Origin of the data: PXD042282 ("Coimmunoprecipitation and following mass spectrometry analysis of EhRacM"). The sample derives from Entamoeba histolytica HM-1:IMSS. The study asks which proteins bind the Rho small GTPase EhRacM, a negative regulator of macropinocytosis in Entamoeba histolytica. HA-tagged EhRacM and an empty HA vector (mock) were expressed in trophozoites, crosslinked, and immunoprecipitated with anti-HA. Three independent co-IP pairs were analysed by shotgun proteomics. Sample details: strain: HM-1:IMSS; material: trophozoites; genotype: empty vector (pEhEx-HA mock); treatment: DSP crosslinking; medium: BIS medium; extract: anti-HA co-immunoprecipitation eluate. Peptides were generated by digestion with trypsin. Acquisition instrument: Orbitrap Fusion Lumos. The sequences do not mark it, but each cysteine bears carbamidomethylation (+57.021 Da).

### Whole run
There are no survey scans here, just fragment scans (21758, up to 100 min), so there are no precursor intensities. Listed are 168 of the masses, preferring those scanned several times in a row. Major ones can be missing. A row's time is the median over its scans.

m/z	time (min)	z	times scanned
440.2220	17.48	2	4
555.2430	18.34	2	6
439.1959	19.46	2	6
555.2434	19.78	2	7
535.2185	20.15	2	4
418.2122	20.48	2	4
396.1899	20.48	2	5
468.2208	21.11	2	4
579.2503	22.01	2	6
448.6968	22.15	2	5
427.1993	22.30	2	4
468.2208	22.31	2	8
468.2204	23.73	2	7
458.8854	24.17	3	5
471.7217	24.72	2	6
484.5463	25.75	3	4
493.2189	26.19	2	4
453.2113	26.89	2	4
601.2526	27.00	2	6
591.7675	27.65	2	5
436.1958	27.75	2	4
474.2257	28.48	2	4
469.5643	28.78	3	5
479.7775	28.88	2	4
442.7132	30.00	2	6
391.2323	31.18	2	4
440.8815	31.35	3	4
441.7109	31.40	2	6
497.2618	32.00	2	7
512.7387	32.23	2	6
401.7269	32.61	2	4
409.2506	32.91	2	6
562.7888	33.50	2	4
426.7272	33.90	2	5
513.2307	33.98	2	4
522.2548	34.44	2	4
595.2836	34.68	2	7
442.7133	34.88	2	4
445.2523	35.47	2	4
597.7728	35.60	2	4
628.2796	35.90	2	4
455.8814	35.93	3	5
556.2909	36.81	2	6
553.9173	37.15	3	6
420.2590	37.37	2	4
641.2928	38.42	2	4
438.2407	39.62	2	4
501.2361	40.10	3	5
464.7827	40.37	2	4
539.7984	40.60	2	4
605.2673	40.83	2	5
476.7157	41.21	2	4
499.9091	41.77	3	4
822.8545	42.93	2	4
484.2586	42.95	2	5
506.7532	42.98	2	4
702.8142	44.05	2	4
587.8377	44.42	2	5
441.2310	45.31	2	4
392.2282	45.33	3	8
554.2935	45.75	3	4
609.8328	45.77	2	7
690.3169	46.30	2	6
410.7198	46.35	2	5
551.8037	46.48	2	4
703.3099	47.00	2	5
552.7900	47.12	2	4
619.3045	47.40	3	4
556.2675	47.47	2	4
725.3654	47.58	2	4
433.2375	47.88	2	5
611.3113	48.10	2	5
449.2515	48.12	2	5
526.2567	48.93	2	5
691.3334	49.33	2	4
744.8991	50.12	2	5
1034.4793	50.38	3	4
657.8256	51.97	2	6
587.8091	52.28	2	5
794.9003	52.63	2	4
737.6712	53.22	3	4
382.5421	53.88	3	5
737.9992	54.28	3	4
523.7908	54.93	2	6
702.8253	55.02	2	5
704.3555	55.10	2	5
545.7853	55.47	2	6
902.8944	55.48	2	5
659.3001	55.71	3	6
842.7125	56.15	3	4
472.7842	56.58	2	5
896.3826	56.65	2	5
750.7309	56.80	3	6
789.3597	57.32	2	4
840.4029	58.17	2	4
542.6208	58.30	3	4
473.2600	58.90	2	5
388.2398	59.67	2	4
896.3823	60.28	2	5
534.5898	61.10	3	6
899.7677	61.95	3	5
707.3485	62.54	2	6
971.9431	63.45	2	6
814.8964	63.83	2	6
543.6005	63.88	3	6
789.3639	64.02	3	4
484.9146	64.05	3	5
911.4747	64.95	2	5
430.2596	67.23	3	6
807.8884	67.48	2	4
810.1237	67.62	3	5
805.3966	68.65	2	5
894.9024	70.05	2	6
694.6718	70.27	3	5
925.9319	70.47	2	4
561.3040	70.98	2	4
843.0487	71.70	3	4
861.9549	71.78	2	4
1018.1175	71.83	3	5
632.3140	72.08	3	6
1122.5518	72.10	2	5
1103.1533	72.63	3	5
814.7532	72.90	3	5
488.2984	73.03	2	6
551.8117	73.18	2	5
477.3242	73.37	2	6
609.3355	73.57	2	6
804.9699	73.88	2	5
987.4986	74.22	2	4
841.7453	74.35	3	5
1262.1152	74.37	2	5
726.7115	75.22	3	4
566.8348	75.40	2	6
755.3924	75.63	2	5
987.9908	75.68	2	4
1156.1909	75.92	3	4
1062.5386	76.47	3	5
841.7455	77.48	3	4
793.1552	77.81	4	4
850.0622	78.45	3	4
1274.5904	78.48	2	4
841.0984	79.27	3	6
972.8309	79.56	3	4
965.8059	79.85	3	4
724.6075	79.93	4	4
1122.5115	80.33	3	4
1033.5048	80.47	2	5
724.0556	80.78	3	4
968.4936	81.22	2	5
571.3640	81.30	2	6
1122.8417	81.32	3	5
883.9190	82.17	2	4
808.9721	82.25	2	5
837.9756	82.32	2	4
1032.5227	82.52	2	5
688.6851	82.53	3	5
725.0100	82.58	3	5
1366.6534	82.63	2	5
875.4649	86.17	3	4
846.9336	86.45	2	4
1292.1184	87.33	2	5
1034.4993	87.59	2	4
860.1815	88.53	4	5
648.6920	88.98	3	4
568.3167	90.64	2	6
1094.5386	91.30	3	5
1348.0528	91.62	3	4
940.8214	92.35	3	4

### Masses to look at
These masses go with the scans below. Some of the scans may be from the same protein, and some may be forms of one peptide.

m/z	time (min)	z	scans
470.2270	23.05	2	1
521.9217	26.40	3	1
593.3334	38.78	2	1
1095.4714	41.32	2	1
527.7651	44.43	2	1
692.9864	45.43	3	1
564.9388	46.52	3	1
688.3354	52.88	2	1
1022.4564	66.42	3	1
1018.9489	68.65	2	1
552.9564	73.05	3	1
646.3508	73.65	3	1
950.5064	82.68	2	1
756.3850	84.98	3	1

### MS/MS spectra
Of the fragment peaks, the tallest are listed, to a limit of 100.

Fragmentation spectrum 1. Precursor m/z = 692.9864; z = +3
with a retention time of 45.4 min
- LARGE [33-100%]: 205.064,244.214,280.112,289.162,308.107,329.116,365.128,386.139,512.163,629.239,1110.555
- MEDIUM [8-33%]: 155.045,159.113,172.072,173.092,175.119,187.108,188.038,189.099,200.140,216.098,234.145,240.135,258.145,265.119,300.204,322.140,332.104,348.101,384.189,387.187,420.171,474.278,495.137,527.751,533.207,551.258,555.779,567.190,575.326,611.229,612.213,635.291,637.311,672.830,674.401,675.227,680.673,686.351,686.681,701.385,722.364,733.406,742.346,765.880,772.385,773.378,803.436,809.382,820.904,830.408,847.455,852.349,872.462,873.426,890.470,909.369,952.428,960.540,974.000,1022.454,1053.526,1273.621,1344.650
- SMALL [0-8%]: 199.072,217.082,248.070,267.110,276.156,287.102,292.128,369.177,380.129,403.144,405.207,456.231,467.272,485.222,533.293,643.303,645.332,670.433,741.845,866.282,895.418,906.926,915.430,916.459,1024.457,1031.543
Fragment assignments: b2-NH3 = 155.045, b2 = 172.072, b3 = 332.104, y4 = 474.278, y10^2+ = 555.779, y5 = 575.326, y11^2+ = 637.311, y12^2+ = 672.830, y6 = 674.401, y13^2+ = 722.364, y14^2+ = 765.880, y7 = 803.436, y15-H2O^2+ = 820.904, y8-H2O = 872.462, y16^2+ = 873.426, y8 = 890.470, y9 = 1053.526, y10 = 1110.555, y11 = 1273.621, y12 = 1344.650
Proposed peptide: GNCSQSVAYGYSEVTGNRK
ID confidence: high
Protein: C_GCAxxG_C_C family protein (EHI_005970, C4M2N2)

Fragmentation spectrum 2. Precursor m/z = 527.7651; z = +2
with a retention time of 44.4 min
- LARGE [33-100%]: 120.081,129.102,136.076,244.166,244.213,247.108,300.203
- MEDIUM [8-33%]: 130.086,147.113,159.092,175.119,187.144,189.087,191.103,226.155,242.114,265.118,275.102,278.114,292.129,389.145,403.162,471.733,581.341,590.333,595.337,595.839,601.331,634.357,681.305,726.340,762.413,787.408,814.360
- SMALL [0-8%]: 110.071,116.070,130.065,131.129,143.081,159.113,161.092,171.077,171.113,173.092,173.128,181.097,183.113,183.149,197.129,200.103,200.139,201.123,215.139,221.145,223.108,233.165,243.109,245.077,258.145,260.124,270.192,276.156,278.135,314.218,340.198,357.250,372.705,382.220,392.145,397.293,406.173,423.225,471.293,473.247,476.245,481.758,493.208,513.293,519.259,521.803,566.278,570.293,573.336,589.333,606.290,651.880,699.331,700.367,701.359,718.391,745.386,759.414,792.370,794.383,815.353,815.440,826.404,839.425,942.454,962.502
Fragment assignments: y1-H2O = 129.102, y1-NH3 = 130.086, immonium Y = 136.076, y1 = 147.113, y2-H2O = 226.155, y2 = 244.166, a2 = 265.118, b2-H2O = 275.102, y3 = 357.250, b3-H2O = 403.162, internal QYN = 406.173, y4 = 471.293, internal QYNI = 519.259, y5 = 634.357, y6-NH3 = 745.386, y6 = 762.413
Proposed peptide: EYQYNIPK
ID confidence: high
Protein: Galactose/N-acetyl-D-galactosamine lectin heavy subunit 2 (hgl2, P23502)
Probable second peptide in the scan: LKDEFFEK/2 at m/z 528.28, with y2 = 276.156, y3 = 423.225, y4 = 570.293, y5 = 699.331, y6 = 814.360, y7 = 942.454

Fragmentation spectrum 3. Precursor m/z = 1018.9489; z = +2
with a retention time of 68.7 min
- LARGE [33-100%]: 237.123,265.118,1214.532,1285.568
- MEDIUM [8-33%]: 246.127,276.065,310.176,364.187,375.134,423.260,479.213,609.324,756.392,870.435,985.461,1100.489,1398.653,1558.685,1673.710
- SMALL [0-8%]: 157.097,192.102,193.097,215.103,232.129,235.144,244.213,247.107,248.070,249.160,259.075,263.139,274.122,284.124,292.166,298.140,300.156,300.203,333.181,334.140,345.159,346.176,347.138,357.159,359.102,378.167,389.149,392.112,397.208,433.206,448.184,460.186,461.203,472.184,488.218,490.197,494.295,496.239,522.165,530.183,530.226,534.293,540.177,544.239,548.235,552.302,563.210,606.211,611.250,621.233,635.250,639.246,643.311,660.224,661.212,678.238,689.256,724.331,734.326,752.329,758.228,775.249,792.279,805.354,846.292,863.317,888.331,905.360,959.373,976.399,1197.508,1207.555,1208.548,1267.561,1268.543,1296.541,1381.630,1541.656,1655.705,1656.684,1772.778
Fragment assignments: internal VD = 215.103, internal YV-CO = 235.144, a2 = 237.123, internal CL-CO = 246.127, b2-H2O = 247.107, internal DC-CO = 248.070, internal YV = 263.139, b2 = 265.118, internal CL = 274.122, internal DC = 276.065, y2-H2O = 292.166, internal GEI = 300.156, y2 = 310.176, internal FGE = 334.140, internal CLA = 345.159, b3-H2O = 346.176, b3 = 364.187, internal VDC = 375.134, internal YVD = 378.167, internal DCL = 389.149, y3 = 423.260, internal NFGE = 448.184, internal DCLA = 460.186, b4-H2O = 461.203, b4 = 479.213, internal VDCL = 488.218, y4-H2O = 534.293, y4 = 552.302, y5 = 609.324, a5 = 611.250, b5-H2O = 621.233, b5 = 639.246, a6 = 724.331, b6 = 752.329, y6 = 756.392, b7-H2O = 805.354, y7 = 870.435, y8 = 985.461, y9 = 1100.489, y10-NH3 = 1197.508, y10 = 1214.532, y11-H2O = 1267.561, y11-NH3 = 1268.543, y11 = 1285.568, y12-NH3 = 1381.630, y12 = 1398.653, y13-NH3 = 1541.656, y13 = 1558.685, y14-H2O = 1655.705, y14-NH3 = 1656.684, y14 = 1673.710, y15 = 1772.778
Proposed peptide: TYVDCLANDDNFGEIYK
ID confidence: high
Protein: Galactose/N-acetyl-D-galactosamine lectin heavy subunit 2 (hgl2, P23502)

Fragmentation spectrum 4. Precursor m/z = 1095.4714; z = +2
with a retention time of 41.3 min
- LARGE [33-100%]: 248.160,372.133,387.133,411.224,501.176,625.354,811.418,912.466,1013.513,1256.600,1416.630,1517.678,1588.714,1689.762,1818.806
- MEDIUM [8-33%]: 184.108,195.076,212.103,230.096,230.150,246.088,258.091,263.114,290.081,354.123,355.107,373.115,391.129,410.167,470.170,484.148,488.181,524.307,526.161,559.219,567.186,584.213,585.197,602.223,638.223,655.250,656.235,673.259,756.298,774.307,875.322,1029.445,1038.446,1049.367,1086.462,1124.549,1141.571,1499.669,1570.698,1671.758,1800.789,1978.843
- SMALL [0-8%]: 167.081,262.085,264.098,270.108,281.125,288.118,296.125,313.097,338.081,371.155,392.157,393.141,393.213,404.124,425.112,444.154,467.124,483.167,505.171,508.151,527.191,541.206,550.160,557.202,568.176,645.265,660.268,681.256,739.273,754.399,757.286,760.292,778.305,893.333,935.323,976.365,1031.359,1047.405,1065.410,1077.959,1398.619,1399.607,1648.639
Fragment assignments: a2 = 184.108, b2-NH3 = 195.076, b2 = 212.103, internal PC-CO = 230.096, y2-H2O = 230.150, y2 = 248.160, internal PC = 258.091, internal TC = 262.085, internal TGE-H2O = 270.108, internal TGE = 288.118, internal CE = 290.081, b3-H2O = 354.123, b3-NH3 = 355.107, b3 = 372.133, internal CET-H2O = 373.115, internal PCE = 387.133, internal CET = 391.129, y3-H2O = 393.213, internal CDQ = 404.124, y3 = 411.224, b4-H2O = 483.167, b4-NH3 = 484.148, internal PCET = 488.181, b4 = 501.176, internal TCDQ = 505.171, y4 = 524.307, internal PCETA = 559.219, b5-H2O = 584.213, b5-NH3 = 585.197, b5 = 602.223, y5 = 625.354, a6 = 645.265, b6-H2O = 655.250, b6-NH3 = 656.235, internal PCETAT = 660.268, b6 = 673.259, y6 = 754.399, b7-H2O = 756.298, b7-NH3 = 757.286, b7 = 774.307, y7 = 811.418, y8 = 912.466, y9 = 1013.513, y18-H2O^2+ = 1029.445, b9-H2O = 1031.359, y18^2+ = 1038.446, b9 = 1049.367, p-H2O^2+ = 1086.462, y10-NH3 = 1124.549, y10 = 1141.571, y11 = 1256.600, y12-H2O = 1398.619, y12-NH3 = 1399.607, y12 = 1416.630, y13-H2O = 1499.669, y13 = 1517.678, y14-H2O = 1570.698, y14 = 1588.714, y15-H2O = 1671.758, y15 = 1689.762, y16-H2O = 1800.789, y16 = 1818.806, y17 = 1978.843
Proposed peptide: NPCETATCDQTTGETIYTK
ID confidence: high
Protein: Galactose/N-acetyl-D-galactosamine lectin heavy subunit 2 (hgl2, P23502)

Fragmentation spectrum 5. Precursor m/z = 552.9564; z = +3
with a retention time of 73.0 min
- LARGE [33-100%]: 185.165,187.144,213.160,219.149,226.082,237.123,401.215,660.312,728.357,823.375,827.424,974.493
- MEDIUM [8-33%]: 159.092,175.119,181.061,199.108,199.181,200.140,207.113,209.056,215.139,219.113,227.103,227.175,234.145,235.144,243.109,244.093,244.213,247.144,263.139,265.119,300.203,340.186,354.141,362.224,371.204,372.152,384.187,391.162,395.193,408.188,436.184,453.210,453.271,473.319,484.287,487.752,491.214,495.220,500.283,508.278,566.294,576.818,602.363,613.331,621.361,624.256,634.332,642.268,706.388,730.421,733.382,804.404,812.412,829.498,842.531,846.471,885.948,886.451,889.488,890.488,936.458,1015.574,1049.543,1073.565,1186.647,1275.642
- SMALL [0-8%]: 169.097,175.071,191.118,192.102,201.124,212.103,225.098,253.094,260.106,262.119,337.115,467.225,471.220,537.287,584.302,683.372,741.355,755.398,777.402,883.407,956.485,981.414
Fragment assignments: b2-H2O = 226.082, y2 = 234.145, b2 = 244.093, b3-H2O = 354.141, y3 = 371.204, b3 = 372.152, b4-H2O = 453.210, internal ELHS = 467.225, b4 = 471.220, y4 = 484.287, y8^2+ = 487.752, internal FVDE = 491.214, internal DELH = 495.220, y9^2+ = 537.287, b5-H2O = 566.294, b5 = 584.302, y5 = 613.331, b6 = 683.372, y6 = 728.357, y7 = 827.424, y8-H2O = 956.485, y8 = 974.493, y9 = 1073.565, y10 = 1186.647
Proposed peptide: ENQVLVFVDELHSK
ID confidence: high
Protein: Uncharacterized protein (EHI_029550, C4M7V6)
Probable second peptide in the scan: TYSSFNELDHWVQEGLKR/4 at m/z 553.02, with y1 = 175.119, b2 = 265.119, y4 = 473.319, y5 = 602.363, y6 = 730.421, y8 = 1015.574

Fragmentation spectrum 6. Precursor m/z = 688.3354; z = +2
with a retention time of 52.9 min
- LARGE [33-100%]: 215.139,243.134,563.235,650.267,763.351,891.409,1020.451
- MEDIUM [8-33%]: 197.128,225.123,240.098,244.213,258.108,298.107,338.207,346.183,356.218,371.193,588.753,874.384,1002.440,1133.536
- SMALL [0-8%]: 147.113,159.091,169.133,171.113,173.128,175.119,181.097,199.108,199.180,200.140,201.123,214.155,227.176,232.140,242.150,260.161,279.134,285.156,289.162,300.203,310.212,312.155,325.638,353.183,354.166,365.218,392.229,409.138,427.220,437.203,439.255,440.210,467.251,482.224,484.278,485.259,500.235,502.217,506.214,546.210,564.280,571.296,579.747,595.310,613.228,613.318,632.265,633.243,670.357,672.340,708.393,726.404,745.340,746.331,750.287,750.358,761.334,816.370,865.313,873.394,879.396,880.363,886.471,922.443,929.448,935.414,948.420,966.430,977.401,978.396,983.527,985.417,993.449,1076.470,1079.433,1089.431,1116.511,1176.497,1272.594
Fragment assignments: internal LS-CO = 173.128, y1 = 175.119, internal LI-CO = 199.180, internal LS = 201.123, internal QL-CO = 214.155, a2 = 215.139, b2-H2O = 225.123, internal LI = 227.176, y2 = 232.140, internal EQ-H2O = 240.098, internal QL = 242.150, b2 = 243.134, internal EQ = 258.108, y3 = 289.162, y7^2+ = 325.638, b3-H2O = 338.207, y4 = 346.183, internal IEQ-H2O = 353.183, b3 = 356.218, internal IEQ = 371.193, y9-H2O^2+ = 437.203, b4-H2O = 467.251, internal LIEQ = 484.278, b4 = 485.259, y10-NH3^2+ = 502.217, y5 = 506.214, y6-NH3 = 546.210, y6 = 563.235, b5-H2O = 595.310, b5 = 613.318, y7-NH3 = 633.243, y7 = 650.267, b6-H2O = 708.393, b6 = 726.404, y8-H2O = 745.340, y8-NH3 = 746.331, y8 = 763.351, y9-H2O = 873.394, y9-NH3 = 874.384, y9 = 891.409, y10-H2O = 1002.440, y10 = 1020.451, y11-NH3 = 1116.511, y11 = 1133.536
Proposed peptide: ELIEQLSGCGGGR
ID confidence: high
Protein: C_GCAxxG_C_C family protein (EHI_005970, C4M2N2)

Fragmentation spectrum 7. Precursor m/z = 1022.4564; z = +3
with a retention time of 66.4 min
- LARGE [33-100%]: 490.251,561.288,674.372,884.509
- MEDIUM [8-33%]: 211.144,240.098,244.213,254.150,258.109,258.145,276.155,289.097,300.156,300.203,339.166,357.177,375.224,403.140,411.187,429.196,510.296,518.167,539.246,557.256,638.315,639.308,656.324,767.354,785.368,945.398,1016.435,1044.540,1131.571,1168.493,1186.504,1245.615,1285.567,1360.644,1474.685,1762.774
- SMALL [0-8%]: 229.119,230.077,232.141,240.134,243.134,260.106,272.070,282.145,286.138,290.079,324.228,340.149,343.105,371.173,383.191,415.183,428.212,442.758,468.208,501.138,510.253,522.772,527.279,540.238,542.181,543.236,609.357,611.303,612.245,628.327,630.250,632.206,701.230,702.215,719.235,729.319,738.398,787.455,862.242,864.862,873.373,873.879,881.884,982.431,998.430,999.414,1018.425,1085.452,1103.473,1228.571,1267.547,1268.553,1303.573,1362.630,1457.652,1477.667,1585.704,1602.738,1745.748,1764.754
Fragment assignments: internal PI = 211.144, internal VE = 229.119, internal ND = 230.077, internal EQ-H2O = 240.098, internal IE = 243.134, internal EQ = 258.109, y2-H2O = 258.145, internal VC = 260.106, internal EC-H2O = 272.070, y2 = 276.155, b3-H2O = 282.145, internal ADV = 286.138, internal CQ = 289.097, internal EC = 290.079, b3 = 300.156, internal PII = 324.228, internal EQV-H2O = 339.166, internal EQV = 357.177, internal CPI = 371.173, y3 = 375.224, internal CQN = 403.140, b4-H2O = 411.187, internal ADVE = 415.183, internal GIEQ = 428.212, b4 = 429.196, y8^2+ = 442.758, y4 = 490.251, internal PIIAD = 510.296, internal CQND = 518.167, y9^2+ = 522.772, b5-H2O = 539.246, b5 = 557.256, y5 = 561.288, internal PIIADV = 609.357, a6 = 628.327, b6-H2O = 638.315, b6 = 656.324, y6 = 674.372, b7-H2O = 767.354, b7 = 785.368, y7 = 787.455, y15-NH3^2+ = 873.373, y15-NH3^2+ isotope = 873.879, y15^2+ = 881.884, y8 = 884.509, b8 = 945.398, b9-H2O = 998.430, b9-NH3 = 999.414, b9 = 1016.435, y9 = 1044.540, b10-H2O = 1085.452, b10 = 1103.473, y10 = 1131.571, b11-H2O = 1186.504, y11 = 1245.615, b12-H2O = 1285.567, b12 = 1303.573, y12 = 1360.644, y13-NH3 = 1457.652, y13 = 1474.685, y14-NH3 = 1585.704, y14 = 1602.738, y15-NH3 = 1745.748, y15 = 1762.774
Proposed peptide: EGIEQVECASTVCQNDNSCPIIADVEK
ID confidence: high
Protein: Galactose/N-acetyl-D-galactosamine lectin heavy subunit 2 (hgl2, P23502)

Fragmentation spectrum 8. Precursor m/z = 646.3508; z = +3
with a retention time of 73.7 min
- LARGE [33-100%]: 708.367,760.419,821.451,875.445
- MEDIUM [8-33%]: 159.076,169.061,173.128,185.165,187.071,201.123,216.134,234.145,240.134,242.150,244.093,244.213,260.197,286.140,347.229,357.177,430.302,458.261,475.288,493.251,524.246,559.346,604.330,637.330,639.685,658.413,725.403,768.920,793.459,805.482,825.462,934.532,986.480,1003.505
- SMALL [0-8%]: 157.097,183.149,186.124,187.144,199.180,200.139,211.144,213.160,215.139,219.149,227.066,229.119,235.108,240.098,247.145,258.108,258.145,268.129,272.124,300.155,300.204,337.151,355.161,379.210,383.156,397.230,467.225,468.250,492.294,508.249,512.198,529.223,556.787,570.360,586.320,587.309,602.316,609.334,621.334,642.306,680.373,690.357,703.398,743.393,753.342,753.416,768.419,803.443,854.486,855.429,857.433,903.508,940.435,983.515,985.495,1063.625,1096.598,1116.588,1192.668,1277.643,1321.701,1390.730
Fragment assignments: internal GV = 157.097, a2 = 173.128, b2 = 201.123, y2-H2O = 216.134, internal VE = 229.119, y2 = 234.145, internal EQ-H2O = 240.098, internal IQ = 242.150, internal QD = 244.093, internal EQ = 258.108, internal GVE-H2O = 268.129, internal DGV = 272.124, internal GVE = 286.140, y3 = 347.229, internal IQD = 357.177, internal HGIA = 379.210, y4-NH3 = 458.261, b4 = 467.225, y4 = 475.288, y9-H2O^2+ = 493.251, b5 = 524.246, y5-H2O = 586.320, y5-NH3 = 587.309, y5 = 604.330, a6 = 609.334, b6 = 637.330, a7 = 680.373, b7-H2O = 690.357, y6 = 703.398, b7 = 708.367, y7-NH3 = 743.393, y7 = 760.419, a8 = 793.459, b8-H2O = 803.443, b8 = 821.451, y8-H2O = 857.433, y8 = 875.445, b9 = 934.532, y9-H2O = 985.495, y9-NH3 = 986.480, y9 = 1003.505, y10 = 1116.588
Proposed peptide: SIEHGIAIIQDGVEQLSK
ID confidence: high
Protein: Uncharacterized protein (EHI_029550, C4M7V6)

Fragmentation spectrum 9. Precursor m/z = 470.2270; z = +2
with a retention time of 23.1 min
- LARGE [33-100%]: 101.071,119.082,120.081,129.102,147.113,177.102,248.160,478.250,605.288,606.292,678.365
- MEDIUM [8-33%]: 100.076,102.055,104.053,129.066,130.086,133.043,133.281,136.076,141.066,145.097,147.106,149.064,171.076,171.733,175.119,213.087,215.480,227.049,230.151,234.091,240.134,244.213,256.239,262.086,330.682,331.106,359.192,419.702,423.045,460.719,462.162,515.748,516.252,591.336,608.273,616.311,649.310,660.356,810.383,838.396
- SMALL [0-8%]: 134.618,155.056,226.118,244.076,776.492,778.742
Fragment assignments: immonium E = 102.055, y1-H2O = 129.102, y1-NH3 = 130.086, immonium C(cam) = 133.043, y1 = 147.113, y2-H2O = 230.151, a2 = 234.091, b2-H2O = 244.076, y2 = 248.160, b2 = 262.086, y6-H2O^2+ = 330.682, b3-H2O = 331.106, y3-H2O = 359.192, y7^2+ = 419.702, y4 = 478.250, y5 = 591.336, y6-H2O = 660.356, y6 = 678.365, y7 = 838.396
Proposed peptide: TCSLTETK
ID confidence: high
Protein: Galactose/N-acetyl-D-galactosamine lectin heavy subunit 2 (hgl2, P23502)

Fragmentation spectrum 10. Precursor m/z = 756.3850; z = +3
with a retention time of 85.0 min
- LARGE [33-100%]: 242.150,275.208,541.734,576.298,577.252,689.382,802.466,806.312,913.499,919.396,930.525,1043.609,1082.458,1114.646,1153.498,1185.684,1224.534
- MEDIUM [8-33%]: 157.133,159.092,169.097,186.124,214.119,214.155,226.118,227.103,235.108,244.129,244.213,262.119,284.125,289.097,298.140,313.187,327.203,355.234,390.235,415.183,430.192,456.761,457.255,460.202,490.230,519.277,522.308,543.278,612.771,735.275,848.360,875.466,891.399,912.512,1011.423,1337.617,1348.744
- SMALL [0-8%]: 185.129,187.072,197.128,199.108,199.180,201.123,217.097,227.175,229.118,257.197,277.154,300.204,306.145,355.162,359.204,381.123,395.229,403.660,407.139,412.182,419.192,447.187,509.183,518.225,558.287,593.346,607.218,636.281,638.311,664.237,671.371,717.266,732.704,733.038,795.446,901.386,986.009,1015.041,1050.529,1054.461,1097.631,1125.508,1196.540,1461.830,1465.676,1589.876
Fragment assignments: internal AL-CO = 157.133, b2 = 169.097, internal AL = 185.129, internal EG = 187.072, internal IL-CO = 199.180, internal IQ-CO = 214.155, internal IL = 227.175, internal YA = 235.108, internal IQ = 242.150, internal DK = 244.129, y2-H2O = 257.197, y2 = 275.208, internal LY = 277.154, internal CGA = 289.097, b3 = 298.140, internal YAA = 306.145, internal AIQ = 313.187, b4 = 355.162, internal IQI = 355.234, internal GYC = 381.123, y3 = 390.235, internal LGED = 415.183, internal GEDK = 430.192, y8-H2O^2+ = 456.761, y8-NH3^2+ = 457.255, a5 = 490.230, b5 = 518.225, y4 = 519.277, y9^2+ = 522.308, y5-H2O = 558.287, y5 = 576.298, y11^2+ = 593.346, y6-H2O = 671.371, y6 = 689.382, b7-H2O = 717.266, b7 = 735.275, y15^2+ = 795.446, y7 = 802.466, b8 = 806.312, y16^2+ = 875.466, a9 = 891.399, b9-H2O = 901.386, y8-H2O = 912.512, y8-NH3 = 913.499, b9 = 919.396, y8 = 930.525, y9 = 1043.609, a10 = 1054.461, b10 = 1082.458, y10 = 1114.646, a11 = 1125.508, b11 = 1153.498, y11 = 1185.684, a12 = 1196.540, b12 = 1224.534, b13 = 1337.617, y12 = 1348.744, y13 = 1461.830, b14 = 1465.676, y15 = 1589.876
Proposed peptide: PAEGYCGALYAAIQILGEDKK
ID confidence: low
Runners-up: APEGYCGALYAAIQILGEDKK [very low]

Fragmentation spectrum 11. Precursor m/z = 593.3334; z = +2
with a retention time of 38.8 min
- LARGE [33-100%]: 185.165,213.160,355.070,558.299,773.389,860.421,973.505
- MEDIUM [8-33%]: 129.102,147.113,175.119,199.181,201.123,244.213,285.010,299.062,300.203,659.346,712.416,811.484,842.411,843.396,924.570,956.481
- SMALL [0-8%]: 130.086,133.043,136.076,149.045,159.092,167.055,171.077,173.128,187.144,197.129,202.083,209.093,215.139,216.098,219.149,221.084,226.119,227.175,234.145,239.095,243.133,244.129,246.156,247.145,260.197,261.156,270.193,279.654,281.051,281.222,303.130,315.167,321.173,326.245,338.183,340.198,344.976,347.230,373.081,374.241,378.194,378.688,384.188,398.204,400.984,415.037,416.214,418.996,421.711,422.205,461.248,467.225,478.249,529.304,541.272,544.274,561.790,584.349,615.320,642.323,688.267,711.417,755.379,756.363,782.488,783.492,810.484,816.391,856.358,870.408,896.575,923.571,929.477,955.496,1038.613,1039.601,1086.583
Fragment assignments: internal LS-CO = 173.128, y1 = 175.119, a2 = 185.165, internal LL-CO = 199.181, internal LS = 201.123, internal SN = 202.083, b2 = 213.160, internal NT = 216.098, internal LL = 227.175, y2 = 246.156, y5^2+ = 279.654, internal SNT = 303.130, internal LSN = 315.167, y6-H2O^2+ = 321.173, b3 = 326.245, y7-H2O^2+ = 378.194, y7-NH3^2+ = 378.688, internal PTNA = 384.188, internal LSNT = 416.214, y8-H2O^2+ = 421.711, y8-NH3^2+ = 422.205, y4 = 461.248, y9-H2O^2+ = 478.249, y5-NH3 = 541.272, y5 = 558.299, y6-NH3 = 642.323, y6 = 659.346, y7-H2O = 755.379, y7-NH3 = 756.363, y7 = 773.389, y8-H2O = 842.411, y8-NH3 = 843.396, y8 = 860.421, y9-H2O = 955.496, y9-NH3 = 956.481, y9 = 973.505, y10 = 1086.583
Proposed peptide: VLLSNTPTNAR
ID confidence: high
Protein: Uncharacterized protein (EHI_029550, C4M7V6)
Probable second peptide in the scan: IRQELAVINK/2 at m/z 592.36, with y1 = 147.113, y2 = 261.156, b2 = 270.193, y3 = 374.241, b6 = 711.417, b7 = 810.484, b8 = 923.571

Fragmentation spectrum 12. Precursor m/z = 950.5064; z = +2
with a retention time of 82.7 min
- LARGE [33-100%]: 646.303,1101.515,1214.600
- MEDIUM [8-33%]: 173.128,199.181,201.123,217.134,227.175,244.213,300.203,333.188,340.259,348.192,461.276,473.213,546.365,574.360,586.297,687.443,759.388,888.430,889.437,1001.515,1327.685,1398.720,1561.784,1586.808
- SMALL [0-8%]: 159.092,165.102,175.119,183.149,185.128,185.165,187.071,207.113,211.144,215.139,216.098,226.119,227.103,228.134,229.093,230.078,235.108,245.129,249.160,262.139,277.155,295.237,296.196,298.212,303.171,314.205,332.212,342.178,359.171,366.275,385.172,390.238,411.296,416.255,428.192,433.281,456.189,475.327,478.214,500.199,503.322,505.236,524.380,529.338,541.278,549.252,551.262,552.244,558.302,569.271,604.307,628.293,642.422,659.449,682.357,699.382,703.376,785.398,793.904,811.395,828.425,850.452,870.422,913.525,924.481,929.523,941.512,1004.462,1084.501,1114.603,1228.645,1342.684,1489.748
Fragment assignments: a2 = 173.128, b2 = 201.123, y2 = 262.139, b3-H2O = 296.196, b3 = 314.205, internal NNI = 342.178, internal PFN = 359.171, internal PASE = 385.172, internal PFNN = 473.213, y4 = 478.214, internal PASED = 500.199, y5 = 549.252, internal PFNNI = 586.297, y6-H2O = 628.293, y6 = 646.303, internal PFNNII = 699.382, y7 = 759.388, y14-NH3^2+ = 785.398, y14^2+ = 793.904, y15^2+ = 850.452, y8-H2O = 870.422, y8 = 888.430, y9 = 1001.515, y10 = 1114.603, y11 = 1228.645, y12 = 1342.684, y13 = 1489.748, y14 = 1586.808
Proposed peptide: SIIPFNNIIEIPASEDK
ID confidence: high
Protein: Uncharacterized protein (EHI_029550, C4M7V6)

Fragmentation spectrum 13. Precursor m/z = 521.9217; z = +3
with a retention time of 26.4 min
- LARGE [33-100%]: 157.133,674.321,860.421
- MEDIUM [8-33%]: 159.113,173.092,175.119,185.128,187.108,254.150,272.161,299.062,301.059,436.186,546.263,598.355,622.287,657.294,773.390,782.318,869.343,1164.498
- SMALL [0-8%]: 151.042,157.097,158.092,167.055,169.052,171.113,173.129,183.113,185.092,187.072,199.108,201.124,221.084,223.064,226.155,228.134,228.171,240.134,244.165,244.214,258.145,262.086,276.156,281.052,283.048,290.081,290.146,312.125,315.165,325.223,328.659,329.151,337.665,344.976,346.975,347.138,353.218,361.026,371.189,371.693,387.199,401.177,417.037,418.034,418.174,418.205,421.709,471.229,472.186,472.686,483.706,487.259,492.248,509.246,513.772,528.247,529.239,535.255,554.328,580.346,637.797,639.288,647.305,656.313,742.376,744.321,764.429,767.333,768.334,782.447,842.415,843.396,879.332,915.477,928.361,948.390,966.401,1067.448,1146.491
Fragment assignments: b2 = 173.092, a3 = 244.165, b3-H2O = 254.150, y2-H2O = 258.145, b3 = 272.161, y2 = 276.156, internal VKP = 325.223, internal CSV = 347.138, y3-H2O = 418.174, y3 = 436.186, y8^2+ = 483.706, y4 = 535.255, b6-H2O = 580.346, b6 = 598.355, y5 = 622.287, y11-H2O^2+ = 637.797, b8-H2O = 764.429, y6 = 782.318, b8 = 782.447, y7 = 869.343, y8-H2O = 948.390, y8 = 966.401, y9 = 1067.448, y10-H2O = 1146.491, y10 = 1164.498
Proposed peptide: ATVKPTPSCSVCEK
ID confidence: high
Protein: Galactose/N-acetyl-D-galactosamine lectin heavy subunit 2 (hgl2, P23502)
Probable second peptide in the scan: ALSVQQQDR/2 at m/z 522.77, with y1 = 175.119, b2 = 185.128, y2 = 290.146, y3 = 418.205, y4 = 546.263, y5 = 674.321, y6 = 773.390, y7 = 860.421

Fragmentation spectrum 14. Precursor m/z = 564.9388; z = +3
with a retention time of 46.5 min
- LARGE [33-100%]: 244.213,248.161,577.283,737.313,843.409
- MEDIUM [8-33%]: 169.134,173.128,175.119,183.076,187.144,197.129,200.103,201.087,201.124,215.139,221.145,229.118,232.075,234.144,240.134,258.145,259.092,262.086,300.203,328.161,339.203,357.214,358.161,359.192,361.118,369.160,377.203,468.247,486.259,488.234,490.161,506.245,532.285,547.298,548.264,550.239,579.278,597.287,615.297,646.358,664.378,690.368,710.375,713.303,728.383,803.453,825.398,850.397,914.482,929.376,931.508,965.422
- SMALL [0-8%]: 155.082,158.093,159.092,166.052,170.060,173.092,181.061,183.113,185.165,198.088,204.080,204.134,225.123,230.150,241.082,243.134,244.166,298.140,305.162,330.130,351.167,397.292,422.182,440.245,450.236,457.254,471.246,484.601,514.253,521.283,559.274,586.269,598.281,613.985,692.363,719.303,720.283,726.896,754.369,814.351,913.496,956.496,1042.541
Fragment assignments: internal AE-CO = 173.092, internal AE-H2O = 183.076, internal AE = 201.087, internal VE-CO = 201.124, internal CA-CO = 204.080, internal EI-CO = 215.139, internal EI-H2O = 225.123, internal VE = 229.118, a2 = 230.150, internal CA = 232.075, b2-H2O = 240.134, internal EE-H2O = 241.082, internal EI = 243.134, y2 = 248.161, b2 = 258.145, internal EE = 259.092, internal AEE = 330.130, b3-H2O = 339.203, b3 = 357.214, internal VEE = 358.161, y3-H2O = 359.192, internal CAE = 361.118, y6^2+ = 369.160, y3 = 377.203, b4-H2O = 468.247, internal VEEI = 471.246, b4 = 486.259, y4-H2O = 488.234, internal CAEE = 490.161, y4 = 506.245, y5-H2O = 559.274, y5 = 577.283, b5-H2O = 597.287, b5 = 615.297, b6-H2O = 710.375, y6-H2O = 719.303, y6-NH3 = 720.283, b6 = 728.383, y6 = 737.313, b7-H2O = 825.398, b7 = 843.409, y7 = 850.397, b8 = 956.496, y8 = 965.422
Proposed peptide: EKVEEIDLCAEETK
ID confidence: high
Protein: Galactose/N-acetyl-D-galactosamine lectin heavy subunit 2 (hgl2, P23502)
Probable second peptide in the scan: AQQLLDEVSK/2 at m/z 565.81, with b2 = 200.103, y2 = 234.144, b3 = 328.161, y6 = 690.368, y7 = 803.453, y8 = 931.508

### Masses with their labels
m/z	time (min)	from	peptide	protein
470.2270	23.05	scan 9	TCSLTETK	hgl2
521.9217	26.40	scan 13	ATVKPTPSCSVCEK	hgl2
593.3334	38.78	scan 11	VLLSNTPTNAR	Uncharacterized protein (C4M7V6)
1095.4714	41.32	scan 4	NPCETATCDQTTGETIYTK	hgl2
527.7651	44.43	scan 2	EYQYNIPK	hgl2
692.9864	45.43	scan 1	GNCSQSVAYGYSEVTGNRK	C_GCAxxG_C_C family protein (C4M2N2)
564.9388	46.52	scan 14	EKVEEIDLCAEETK	hgl2
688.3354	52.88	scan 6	ELIEQLSGCGGGR	C_GCAxxG_C_C family protein (C4M2N2)
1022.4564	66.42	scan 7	EGIEQVECASTVCQNDNSCPIIADVEK	hgl2
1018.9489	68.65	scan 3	TYVDCLANDDNFGEIYK	hgl2
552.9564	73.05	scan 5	ENQVLVFVDELHSK	Uncharacterized protein (C4M7V6)
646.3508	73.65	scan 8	SIEHGIAIIQDGVEQLSK	Uncharacterized protein (C4M7V6)
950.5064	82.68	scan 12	SIIPFNNIIEIPASEDK	Uncharacterized protein (C4M7V6)
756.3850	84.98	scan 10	PAEGYCGALYAAIQILGEDKK (only a guess)	-

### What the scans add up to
- Scans 1 and 6: 2 peptides of C_GCAxxG_C_C family protein (EHI_005970, C4M2N2). These scans cover residues 17-48 of its 112 residues.
- Scans 2, 3, 4, 7, 9, 13 and 14: 7 peptides of Galactose/N-acetyl-D-galactosamine lectin heavy subunit 2 (hgl2, P23502). These scans cover residues 793-806, 829-836, 847-863, 918-939, 1010-1036 and 1123-1141 of its 1286 residues.
- Scans 5, 8, 11 and 12: 4 peptides of Uncharacterized protein (EHI_029550, C4M7V6). These scans cover residues 38-55, 84-100, 177-187 and 246-259 of its 284 residues.